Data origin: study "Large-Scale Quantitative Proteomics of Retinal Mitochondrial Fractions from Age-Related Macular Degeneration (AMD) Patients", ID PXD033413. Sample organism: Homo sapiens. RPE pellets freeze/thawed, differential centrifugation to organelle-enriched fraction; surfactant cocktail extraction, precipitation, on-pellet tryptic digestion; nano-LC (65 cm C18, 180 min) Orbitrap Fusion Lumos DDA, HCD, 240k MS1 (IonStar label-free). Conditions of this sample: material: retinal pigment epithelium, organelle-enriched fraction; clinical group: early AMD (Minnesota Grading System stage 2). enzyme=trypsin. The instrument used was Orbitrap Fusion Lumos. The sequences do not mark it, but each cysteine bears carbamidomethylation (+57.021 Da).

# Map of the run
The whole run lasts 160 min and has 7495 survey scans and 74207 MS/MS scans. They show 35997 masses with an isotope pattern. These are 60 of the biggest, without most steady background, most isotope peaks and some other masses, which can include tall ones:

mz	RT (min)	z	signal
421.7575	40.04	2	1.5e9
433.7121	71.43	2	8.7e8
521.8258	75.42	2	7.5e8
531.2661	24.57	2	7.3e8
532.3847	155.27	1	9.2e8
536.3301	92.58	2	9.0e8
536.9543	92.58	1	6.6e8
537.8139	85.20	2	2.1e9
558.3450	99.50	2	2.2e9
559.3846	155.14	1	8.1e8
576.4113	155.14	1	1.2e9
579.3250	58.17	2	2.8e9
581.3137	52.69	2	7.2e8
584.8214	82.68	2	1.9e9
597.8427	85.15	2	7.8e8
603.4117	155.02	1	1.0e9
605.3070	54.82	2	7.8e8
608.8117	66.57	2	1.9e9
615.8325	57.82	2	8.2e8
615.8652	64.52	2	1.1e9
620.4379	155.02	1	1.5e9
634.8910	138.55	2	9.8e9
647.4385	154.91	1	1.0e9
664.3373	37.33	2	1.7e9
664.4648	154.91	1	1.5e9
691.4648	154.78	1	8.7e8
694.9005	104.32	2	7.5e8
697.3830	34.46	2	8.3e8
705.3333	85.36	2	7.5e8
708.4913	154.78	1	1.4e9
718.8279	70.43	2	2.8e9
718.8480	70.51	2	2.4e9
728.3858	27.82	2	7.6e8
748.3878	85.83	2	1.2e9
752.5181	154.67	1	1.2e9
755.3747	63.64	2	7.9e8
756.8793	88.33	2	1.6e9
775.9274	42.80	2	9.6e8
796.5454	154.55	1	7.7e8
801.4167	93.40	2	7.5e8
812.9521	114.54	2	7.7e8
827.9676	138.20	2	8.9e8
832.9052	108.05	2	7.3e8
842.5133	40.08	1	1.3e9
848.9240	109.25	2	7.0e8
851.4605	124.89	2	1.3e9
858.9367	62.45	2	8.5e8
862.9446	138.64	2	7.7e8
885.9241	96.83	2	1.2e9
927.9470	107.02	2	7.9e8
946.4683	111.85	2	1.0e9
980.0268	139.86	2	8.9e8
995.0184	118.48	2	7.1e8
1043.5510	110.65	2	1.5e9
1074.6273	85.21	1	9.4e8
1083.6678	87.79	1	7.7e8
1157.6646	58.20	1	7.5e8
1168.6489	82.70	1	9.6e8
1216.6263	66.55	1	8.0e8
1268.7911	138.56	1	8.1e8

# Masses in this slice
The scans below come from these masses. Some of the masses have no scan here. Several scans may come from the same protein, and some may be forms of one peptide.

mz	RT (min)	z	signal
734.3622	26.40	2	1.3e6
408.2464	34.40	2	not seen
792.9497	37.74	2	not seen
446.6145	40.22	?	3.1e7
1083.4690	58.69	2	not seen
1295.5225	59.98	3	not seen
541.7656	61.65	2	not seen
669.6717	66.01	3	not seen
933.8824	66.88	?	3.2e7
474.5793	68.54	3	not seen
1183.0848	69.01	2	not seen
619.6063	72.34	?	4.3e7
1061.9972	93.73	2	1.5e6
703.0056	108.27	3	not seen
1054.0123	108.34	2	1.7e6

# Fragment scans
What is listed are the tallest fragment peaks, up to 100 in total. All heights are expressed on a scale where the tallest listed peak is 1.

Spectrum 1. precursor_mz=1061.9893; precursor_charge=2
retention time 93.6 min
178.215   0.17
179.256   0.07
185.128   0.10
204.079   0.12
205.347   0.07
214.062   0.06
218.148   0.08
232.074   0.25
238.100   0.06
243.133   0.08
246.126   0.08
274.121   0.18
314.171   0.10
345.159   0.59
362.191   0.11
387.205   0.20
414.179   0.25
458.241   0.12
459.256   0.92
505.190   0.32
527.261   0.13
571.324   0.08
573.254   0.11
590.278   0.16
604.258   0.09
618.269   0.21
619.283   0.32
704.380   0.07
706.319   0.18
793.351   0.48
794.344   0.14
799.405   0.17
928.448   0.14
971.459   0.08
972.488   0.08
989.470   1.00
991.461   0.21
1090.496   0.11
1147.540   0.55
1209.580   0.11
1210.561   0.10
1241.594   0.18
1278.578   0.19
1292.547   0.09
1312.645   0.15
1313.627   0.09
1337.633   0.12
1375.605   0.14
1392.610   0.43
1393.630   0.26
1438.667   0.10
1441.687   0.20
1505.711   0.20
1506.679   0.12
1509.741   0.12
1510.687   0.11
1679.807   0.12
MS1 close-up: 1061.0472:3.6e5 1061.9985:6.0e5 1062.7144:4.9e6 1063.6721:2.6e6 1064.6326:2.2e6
Annotated peaks: 459.256 [y5]; 619.283 [y6]; 706.319 [y7]; 793.351 [y8]; 989.470 [y10]; 1147.540 [y12]; 1278.578 [y13]; 1392.610 [y14]; 1505.711 [y15]; 232.074 [b2]; 345.159 [b3]; 505.190 [b4]; 618.269 [b5]; 971.459 [y10-H2O]; 1375.605 [y14-NH3]; 214.062 [b2-H2O]; 204.079 [a2]; 590.278 [a5]; 185.128 [AL internal]; 246.126 [LC-CO internal]; 274.121 [LC internal]; 387.205 [LCL internal]; 458.241 [ALCL internal]
Putative IDs:
1) CALCLINMGTPVSSCPGGTK	almost certain
From: GATOR2 complex protein MIOS (MIOS, Q9NXC5)

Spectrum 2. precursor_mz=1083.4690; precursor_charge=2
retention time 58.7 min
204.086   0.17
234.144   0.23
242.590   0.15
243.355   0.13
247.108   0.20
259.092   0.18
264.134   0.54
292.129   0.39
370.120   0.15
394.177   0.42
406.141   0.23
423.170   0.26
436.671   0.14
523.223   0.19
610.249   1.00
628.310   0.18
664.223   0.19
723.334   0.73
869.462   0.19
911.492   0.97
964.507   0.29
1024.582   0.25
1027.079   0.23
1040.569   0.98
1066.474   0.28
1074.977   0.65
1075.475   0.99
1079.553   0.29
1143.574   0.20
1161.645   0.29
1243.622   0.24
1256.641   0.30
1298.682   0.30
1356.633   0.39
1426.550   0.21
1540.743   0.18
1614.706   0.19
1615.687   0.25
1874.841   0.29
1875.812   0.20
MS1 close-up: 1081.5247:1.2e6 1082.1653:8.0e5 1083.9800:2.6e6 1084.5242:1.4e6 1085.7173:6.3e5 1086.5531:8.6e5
Annotated peaks: 234.144 [y2]; 394.177 [y3]; 523.223 [y4]; 610.249 [y5]; 723.334 [y6]; 964.507 [y8]; 1079.553 [y9]; 1356.633 [y11]; 1614.706 [y13]; 1874.841 [y15]; 292.129 [b2]; 423.170 [b3]; 406.141 [b3-NH3]; 664.223 [b5-NH3]; 264.134 [a2]; 1074.977 [prec-NH3 2+]; 259.092 [EE internal]; 1075.475 [prec-NH3 2+ iso1]
Putative IDs:
1) QYMEEENYDKIISECSK	almost certain
From: Mitochondrial import receptor subunit TOM70 (TOMM70, O94826)

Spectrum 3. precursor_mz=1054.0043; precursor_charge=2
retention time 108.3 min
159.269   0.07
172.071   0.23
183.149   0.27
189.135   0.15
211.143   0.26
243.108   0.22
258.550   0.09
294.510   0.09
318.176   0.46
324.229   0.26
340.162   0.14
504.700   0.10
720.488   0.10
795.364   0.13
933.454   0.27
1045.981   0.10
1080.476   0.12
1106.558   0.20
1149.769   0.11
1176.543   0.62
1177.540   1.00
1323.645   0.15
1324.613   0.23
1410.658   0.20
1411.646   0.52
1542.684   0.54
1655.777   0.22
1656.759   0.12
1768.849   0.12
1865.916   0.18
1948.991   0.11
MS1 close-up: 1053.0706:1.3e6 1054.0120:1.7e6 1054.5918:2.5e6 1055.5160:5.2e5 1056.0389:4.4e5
Annotated peaks: 189.135 [y1]; 318.176 [y2]; 795.364 [y6]; 1176.543 [y9]; 1410.658 [y11]; 172.071 [b2]; 243.108 [b3]; 340.162 [b4]; 324.229 [PII internal]
Putative IDs:
1) NGAPIIMSFPHFYQADER[+14.0157]	less likely
From: Lysosome membrane protein 2 (SCARB2, Q14108), if the peptide is right

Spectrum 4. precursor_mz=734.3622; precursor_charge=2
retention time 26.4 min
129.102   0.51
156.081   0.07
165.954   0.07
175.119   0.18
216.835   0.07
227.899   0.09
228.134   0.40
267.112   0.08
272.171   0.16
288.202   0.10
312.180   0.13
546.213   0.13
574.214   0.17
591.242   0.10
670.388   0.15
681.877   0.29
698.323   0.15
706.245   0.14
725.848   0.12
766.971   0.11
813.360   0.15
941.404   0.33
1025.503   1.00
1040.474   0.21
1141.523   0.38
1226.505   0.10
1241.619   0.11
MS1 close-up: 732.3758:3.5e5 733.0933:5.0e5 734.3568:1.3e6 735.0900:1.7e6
Annotated peaks: 175.119 [y1]; 312.180 [y2]; 698.323 [y5]; 813.360 [y6]; 941.404 [y7]; 1040.474 [y8]; 1141.523 [y9]; 228.134 [b2]; 725.848 [prec-NH3 2+]
Putative IDs:
1) LNVTVQDQEEHR	almost certain
From: Ethanolamine kinase 1 (ETNK1, Q9HBU6)

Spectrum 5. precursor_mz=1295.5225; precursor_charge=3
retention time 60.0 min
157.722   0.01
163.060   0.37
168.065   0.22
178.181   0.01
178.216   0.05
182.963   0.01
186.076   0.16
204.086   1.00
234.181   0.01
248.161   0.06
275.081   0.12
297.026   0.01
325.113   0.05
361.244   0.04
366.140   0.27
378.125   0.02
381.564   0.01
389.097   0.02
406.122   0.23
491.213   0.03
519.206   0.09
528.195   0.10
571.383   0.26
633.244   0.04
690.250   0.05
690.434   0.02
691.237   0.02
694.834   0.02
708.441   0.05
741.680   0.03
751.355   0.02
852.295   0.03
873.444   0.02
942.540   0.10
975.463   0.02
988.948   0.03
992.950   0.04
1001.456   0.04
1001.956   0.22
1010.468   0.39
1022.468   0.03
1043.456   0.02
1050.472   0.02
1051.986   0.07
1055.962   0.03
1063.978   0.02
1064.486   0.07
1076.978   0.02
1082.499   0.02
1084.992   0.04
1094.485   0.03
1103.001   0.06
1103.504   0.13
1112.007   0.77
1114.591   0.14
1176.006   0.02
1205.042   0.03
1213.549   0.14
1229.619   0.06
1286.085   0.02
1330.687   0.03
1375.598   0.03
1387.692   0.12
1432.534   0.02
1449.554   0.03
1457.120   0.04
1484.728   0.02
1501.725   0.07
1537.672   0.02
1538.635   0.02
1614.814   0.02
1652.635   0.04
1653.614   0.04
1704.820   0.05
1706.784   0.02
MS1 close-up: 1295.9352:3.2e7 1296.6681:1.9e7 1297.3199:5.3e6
Annotated peaks: 248.161 [y2]; 361.244 [y3]; 571.383 [y5]; 708.441 [y6]; 942.540 [y8]; 1114.591 [y10]; 1229.619 [y11]; 1387.692 [y13]; 1501.725 [y14]; 1614.814 [y15]; 275.081 [b2]; 406.122 [b3]; 519.206 [b4]; 633.244 [b5]; 1449.554 [b13]; 690.434 [y6-H2O]; 389.097 [b3-NH3]; 1432.534 [b13-NH3]; 378.125 [a3]; 491.213 [a4]; 168.065 [HexNAc-2H2O oxonium]; 186.076 [HexNAc-H2O oxonium]; 204.086 [HexNAc oxonium]; 366.140 [HexHexNAc oxonium]; 528.195 [Hex2HexNAc oxonium]; 741.680 [Y1 3+]; 1010.468 [Y0 2+]; 1112.007 [Y1 2+]; 1213.549 [Y2 2+]; 1375.598 [Y4 2+]
Putative IDs:
1) CNMIN[+1864.6342]GTDGDSFHPLITK	highly likely
From: Lysosome membrane protein 2 (SCARB2, Q14108)

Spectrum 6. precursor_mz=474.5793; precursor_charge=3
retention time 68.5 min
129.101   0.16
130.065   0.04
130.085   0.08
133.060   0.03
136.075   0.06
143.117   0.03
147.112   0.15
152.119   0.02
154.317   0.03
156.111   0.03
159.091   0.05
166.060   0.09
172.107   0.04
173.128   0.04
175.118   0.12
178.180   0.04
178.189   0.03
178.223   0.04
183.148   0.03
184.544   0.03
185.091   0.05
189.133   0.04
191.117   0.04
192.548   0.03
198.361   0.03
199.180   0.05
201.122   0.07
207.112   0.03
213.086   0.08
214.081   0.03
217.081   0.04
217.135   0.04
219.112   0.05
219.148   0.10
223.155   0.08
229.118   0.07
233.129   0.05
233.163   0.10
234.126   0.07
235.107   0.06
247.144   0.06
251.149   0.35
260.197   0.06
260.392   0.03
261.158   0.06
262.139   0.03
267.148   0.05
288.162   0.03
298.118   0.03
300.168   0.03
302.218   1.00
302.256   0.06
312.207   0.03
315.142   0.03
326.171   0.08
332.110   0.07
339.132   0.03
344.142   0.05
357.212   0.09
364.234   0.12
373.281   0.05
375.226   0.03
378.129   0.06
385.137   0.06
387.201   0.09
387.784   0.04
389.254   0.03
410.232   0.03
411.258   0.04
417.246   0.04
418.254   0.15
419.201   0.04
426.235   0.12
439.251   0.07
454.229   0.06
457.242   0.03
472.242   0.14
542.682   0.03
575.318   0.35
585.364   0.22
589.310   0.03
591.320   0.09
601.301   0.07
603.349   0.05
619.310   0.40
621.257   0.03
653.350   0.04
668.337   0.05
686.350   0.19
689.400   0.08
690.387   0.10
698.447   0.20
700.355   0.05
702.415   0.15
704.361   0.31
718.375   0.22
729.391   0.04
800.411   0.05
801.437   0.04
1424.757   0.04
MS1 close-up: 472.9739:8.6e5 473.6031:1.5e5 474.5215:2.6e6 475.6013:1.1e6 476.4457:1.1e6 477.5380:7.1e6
Annotated peaks: 189.133 [y1]; 302.218 [y2]; 417.246 [y3]; 575.318 [y5]; 288.162 [y5 2+]; 704.361 [y6]; 357.212 [b3]; 472.242 [b4]; 619.310 [b5]; 718.375 [b6]; 172.107 [y1-NH3]; 457.242 [y4-NH3]; 686.350 [y6-H2O]; 454.229 [b4-H2O]; 601.301 [b5-H2O]; 700.355 [b6-H2O]; 690.387 [a6]; 378.129 [DDF internal]
Putative IDs:
1) KLDDFVETGDIR[+14.0157]	highly likely
From: Lysosome membrane protein 2 (SCARB2, Q14108)

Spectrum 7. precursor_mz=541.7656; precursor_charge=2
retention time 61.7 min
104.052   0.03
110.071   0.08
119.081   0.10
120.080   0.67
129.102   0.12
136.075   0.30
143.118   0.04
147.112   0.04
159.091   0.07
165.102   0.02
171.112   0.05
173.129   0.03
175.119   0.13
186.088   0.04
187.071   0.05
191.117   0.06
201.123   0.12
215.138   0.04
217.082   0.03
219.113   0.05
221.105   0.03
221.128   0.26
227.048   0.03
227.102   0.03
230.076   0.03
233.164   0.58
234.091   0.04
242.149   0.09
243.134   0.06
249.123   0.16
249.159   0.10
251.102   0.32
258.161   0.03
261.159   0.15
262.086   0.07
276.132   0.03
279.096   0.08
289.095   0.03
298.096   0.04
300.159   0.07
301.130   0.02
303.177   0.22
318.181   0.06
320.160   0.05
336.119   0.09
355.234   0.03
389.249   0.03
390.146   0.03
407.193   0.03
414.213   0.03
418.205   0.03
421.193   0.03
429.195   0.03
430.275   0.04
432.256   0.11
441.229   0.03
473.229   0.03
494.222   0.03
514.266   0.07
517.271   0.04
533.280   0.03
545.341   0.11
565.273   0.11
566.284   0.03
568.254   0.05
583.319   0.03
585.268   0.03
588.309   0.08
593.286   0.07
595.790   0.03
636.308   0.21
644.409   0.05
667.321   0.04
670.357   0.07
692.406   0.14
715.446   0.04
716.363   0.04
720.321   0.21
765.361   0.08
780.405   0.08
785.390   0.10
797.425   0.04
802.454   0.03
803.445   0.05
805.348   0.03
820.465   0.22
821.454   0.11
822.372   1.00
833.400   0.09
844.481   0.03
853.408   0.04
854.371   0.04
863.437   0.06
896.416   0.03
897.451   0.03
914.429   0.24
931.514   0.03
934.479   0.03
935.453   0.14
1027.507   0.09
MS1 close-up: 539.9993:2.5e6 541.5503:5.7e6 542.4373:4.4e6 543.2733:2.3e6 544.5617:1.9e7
Annotated peaks: 175.119 [y1]; 303.177 [y3]; 418.205 [y4]; 565.273 [y5]; 636.308 [y6]; 822.372 [y8]; 935.453 [y9]; 261.159 [b2]; 318.181 [b3]; 805.348 [y8-NH3]; 233.164 [a2]; 120.080 [F immonium]
Putative IDs:
1) FLGEAFDGAR	almost certain
From: Serum amyloid A-1 protein (SAA1, P0DJI8) (or a close relative)

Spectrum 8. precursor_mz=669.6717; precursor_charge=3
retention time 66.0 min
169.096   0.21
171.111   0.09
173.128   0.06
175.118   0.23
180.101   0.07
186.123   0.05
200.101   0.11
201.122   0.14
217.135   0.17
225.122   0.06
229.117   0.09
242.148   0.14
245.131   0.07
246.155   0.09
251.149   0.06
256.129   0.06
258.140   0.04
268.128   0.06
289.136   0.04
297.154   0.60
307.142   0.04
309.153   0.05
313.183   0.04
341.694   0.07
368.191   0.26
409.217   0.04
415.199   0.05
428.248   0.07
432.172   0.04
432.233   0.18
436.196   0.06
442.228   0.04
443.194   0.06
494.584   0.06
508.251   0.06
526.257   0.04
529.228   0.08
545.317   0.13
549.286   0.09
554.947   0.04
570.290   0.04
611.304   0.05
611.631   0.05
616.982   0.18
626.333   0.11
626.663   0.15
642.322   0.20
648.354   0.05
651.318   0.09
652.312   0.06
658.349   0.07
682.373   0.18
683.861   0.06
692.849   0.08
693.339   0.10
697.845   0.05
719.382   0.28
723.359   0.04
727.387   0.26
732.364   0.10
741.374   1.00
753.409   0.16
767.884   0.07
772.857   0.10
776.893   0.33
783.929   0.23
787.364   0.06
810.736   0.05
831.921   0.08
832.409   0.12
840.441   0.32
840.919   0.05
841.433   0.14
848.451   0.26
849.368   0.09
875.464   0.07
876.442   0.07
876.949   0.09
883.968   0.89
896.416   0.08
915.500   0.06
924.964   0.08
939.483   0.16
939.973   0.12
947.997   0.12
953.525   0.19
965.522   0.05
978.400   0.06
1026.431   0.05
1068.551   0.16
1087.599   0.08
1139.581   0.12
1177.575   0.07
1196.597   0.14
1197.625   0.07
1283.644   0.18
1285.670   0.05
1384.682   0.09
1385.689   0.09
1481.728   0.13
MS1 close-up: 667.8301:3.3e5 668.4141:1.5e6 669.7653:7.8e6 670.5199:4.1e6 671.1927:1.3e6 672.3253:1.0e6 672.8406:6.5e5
Annotated peaks: 175.118 [y1]; 246.155 [y2]; 432.233 [y3]; 545.317 [y4]; 682.373 [y5]; 341.694 [y5 2+]; 753.409 [y6]; 840.441 [y7]; 953.525 [y8]; 1068.551 [y9]; 1139.581 [y10]; 570.290 [y10 2+]; 1196.597 [y11]; 1283.644 [y12]; 642.322 [y12 2+]; 1384.682 [y13]; 692.849 [y13 2+]; 1481.728 [y14]; 741.374 [y14 2+]; 776.893 [y15 2+]; 840.919 [y16 2+]; 876.442 [y17 2+]; 924.964 [y18 2+]; 616.982 [y18 3+]; 256.129 [b3]; 526.257 [b6]; 415.199 [y3-NH3]; 732.364 [y14-H2O 2+]; 767.884 [y15-H2O 2+]; 831.921 [y16-H2O 2+]; 832.409 [y16-NH3 2+]; 309.153 [b4-H2O]; 508.251 [b6-H2O]; 297.154 [PAQ internal]; 368.191 [APAQ internal]; 409.217 [LSAH internal]; 876.949 [y17 2+ iso1]; 1385.689 [y13 iso1]
Putative IDs:
1) SAPAQAPTSGADLSAHLWAR	almost certain
From: Isoform 2 of 5'-nucleotidase domain-containing protein 2 (NT5DC2, Q9H857-2)

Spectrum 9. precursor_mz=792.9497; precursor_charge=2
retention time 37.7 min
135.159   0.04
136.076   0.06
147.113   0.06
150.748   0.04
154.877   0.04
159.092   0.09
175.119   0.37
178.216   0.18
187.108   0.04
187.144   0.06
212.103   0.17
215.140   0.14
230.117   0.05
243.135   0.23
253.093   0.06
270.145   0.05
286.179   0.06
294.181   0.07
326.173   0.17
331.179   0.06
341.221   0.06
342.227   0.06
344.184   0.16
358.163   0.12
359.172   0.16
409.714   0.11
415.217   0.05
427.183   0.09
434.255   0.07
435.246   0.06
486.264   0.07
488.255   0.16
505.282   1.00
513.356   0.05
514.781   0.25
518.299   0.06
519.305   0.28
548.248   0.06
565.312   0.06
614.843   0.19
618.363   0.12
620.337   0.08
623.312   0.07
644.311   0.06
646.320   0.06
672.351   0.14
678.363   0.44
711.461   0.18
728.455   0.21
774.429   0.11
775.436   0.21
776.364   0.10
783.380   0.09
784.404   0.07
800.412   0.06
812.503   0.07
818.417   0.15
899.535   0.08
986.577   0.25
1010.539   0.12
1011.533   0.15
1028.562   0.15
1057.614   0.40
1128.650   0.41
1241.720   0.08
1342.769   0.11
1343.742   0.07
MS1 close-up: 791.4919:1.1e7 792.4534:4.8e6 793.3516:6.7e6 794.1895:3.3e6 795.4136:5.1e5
Annotated peaks: 147.113 [y1]; 513.356 [y4]; 711.461 [y6]; 812.503 [y7]; 899.535 [y8]; 986.577 [y9]; 1057.614 [y10]; 1128.650 [y11]; 1241.720 [y12]; 1342.769 [y13]; 243.135 [b2]; 344.184 [b3]; 326.173 [b3-H2O]; 215.140 [a2]; 212.103 [AAS-H2O internal]; 230.117 [AAS internal]; 286.179 [TIA internal]
Putative IDs:
1) IETIAASSTPTPIRK	almost certain
From: Arf-GAP with GTPase, ANK repeat and PH domain-containing protein 3 (AGAP3, Q96P47)

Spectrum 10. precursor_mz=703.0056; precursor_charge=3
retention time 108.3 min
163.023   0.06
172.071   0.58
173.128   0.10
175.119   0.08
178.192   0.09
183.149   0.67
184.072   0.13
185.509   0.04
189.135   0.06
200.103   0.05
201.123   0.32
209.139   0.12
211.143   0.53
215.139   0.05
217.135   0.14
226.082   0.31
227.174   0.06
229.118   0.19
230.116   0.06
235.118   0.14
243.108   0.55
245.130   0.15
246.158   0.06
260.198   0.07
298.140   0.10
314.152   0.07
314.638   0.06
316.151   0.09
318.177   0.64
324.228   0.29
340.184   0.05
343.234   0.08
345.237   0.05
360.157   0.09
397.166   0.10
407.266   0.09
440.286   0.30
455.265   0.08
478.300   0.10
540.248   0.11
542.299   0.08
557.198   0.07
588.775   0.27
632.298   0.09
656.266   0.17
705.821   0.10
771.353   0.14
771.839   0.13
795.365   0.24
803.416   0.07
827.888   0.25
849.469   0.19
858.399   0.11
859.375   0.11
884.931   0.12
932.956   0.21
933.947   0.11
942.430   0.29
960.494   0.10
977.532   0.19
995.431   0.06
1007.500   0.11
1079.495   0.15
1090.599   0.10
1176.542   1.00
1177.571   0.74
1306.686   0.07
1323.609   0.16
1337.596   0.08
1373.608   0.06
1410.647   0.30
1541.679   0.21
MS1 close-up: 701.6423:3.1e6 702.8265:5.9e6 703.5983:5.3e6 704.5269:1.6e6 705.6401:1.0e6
Annotated peaks: 175.119 [y1]; 318.177 [y2]; 632.298 [y5]; 795.365 [y6]; 942.430 [y7]; 1079.495 [y8]; 540.248 [y8 2+]; 1176.542 [y9]; 588.775 [y9 2+]; 1323.609 [y10]; 1410.647 [y11]; 705.821 [y11 2+]; 1541.679 [y12]; 827.888 [y13 2+]; 932.956 [y15 2+]; 172.071 [b2]; 243.108 [b3]; 226.082 [b3-NH3]; 183.149 [PI-CO internal]; 200.103 [QA internal]; 211.143 [PI internal]; 217.135 [IM-CO internal]; 227.174 [II internal]; 235.118 [PH internal]; 245.130 [IM internal]; 324.228 [PII internal]; 455.265 [PIIM internal]; 542.299 [PIIMS internal]
Putative IDs:
1) NGAPIIMSFPHFYQADE[+14.0157]R	more likely than not
2) NGAPIIMSFPHFYQADER[+14.0157]	less likely
From: Lysosome membrane protein 2 (SCARB2, Q14108)

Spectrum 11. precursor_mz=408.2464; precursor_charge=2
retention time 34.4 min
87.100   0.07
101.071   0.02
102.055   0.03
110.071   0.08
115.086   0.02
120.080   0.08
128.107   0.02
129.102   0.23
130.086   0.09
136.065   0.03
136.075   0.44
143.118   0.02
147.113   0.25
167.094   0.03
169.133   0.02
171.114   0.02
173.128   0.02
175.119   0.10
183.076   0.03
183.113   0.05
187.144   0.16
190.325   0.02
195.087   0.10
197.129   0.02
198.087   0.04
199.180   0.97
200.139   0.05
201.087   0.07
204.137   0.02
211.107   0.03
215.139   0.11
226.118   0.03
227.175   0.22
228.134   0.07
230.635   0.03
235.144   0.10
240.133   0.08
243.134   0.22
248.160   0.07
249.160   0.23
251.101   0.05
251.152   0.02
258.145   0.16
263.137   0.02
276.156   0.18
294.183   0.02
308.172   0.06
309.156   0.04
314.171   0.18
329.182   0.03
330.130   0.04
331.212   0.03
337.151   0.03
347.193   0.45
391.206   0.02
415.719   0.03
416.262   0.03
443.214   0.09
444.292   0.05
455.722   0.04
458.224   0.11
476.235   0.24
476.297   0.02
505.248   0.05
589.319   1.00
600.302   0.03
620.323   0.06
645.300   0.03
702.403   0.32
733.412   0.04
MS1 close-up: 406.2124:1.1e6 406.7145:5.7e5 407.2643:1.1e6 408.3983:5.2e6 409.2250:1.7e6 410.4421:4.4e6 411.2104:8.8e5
Annotated peaks: 147.113 [y1]; 276.156 [y2]; 347.193 [y3]; 476.235 [y4]; 589.319 [y5]; 702.403 [y6]; 227.175 [b2]; 129.102 [y1-H2O]; 130.086 [y1-NH3]; 258.145 [y2-H2O]; 329.182 [y3-H2O]; 458.224 [y4-H2O]; 199.180 [a2]; 183.076 [EA-H2O internal]; 201.087 [EA internal]; 215.139 [LE-CO internal]; 243.134 [LE internal]; 314.171 [LEA internal]; 330.130 [EAE internal]; 443.214 [LEAE internal]; 102.055 [E immonium]
Putative IDs:
1) IILEAEK	highly likely
From: GTP-binding protein Rheb (RHEB, Q15382) (or a close relative)

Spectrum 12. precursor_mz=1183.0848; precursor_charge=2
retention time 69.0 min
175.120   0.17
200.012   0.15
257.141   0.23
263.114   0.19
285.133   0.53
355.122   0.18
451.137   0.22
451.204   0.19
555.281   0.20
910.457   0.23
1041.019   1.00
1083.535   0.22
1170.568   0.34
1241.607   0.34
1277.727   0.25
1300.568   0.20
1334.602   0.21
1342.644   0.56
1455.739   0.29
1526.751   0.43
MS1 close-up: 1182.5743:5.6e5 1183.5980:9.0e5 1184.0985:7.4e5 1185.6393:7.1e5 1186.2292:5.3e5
Annotated peaks: 175.120 [y1]; 1083.535 [y9]; 1170.568 [y10]; 1241.607 [y11]; 1342.644 [y12]; 1455.739 [y13]; 1526.751 [y14]; 1041.019 [y19 2+]; 285.133 [b2]; 910.457 [b8]; 451.204 [b4-H2O]; 257.141 [a2]; 555.281 [PSEQL internal]
Putative IDs:
1) FHPSEQLALTASGDQTAHIWR	highly likely
From: WD repeat-containing protein 37 (WDR37, Q9Y2I8)

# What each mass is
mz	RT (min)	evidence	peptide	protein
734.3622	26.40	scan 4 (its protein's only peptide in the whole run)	LNVTVQDQEEHR	ETNK1 (rests on one peptide)
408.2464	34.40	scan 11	IILEAEK	RHEB (or a close relative)
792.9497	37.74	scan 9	IETIAASSTPTPIRK	AGAP3
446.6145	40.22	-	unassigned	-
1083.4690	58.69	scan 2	QYMEEENYDKIISECSK	TOMM70
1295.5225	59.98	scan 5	CNMIN[+1864.6342]GTDGDSFHPLITK	SCARB2
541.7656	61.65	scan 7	FLGEAFDGAR	SAA1 (or a close relative)
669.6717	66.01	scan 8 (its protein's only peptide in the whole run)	SAPAQAPTSGADLSAHLWAR	NT5DC2 (rests on one peptide)
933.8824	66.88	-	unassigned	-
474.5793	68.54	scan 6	KLDDFVETGDIR[+14.0157]	SCARB2
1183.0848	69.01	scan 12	FHPSEQLALTASGDQTAHIWR	WDR37
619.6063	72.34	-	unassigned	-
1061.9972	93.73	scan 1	CALCLINMGTPVSSCPGGTK	MIOS
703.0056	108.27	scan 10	NGAPIIMSFPHFYQADE[+14.0157]R (site uncertain)	SCARB2
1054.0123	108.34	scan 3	NGAPIIMSFPHFYQADER[+14.0157] (only a guess)	SCARB2, if the peptide is right

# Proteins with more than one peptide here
- Scans 5, 6 and 10: 3 peptides of Lysosome membrane protein 2 (SCARB2, Q14108). These scans cover residues 245-262, 331-348 and 391-402 of its 478 residues. Scan 3 may belong here too.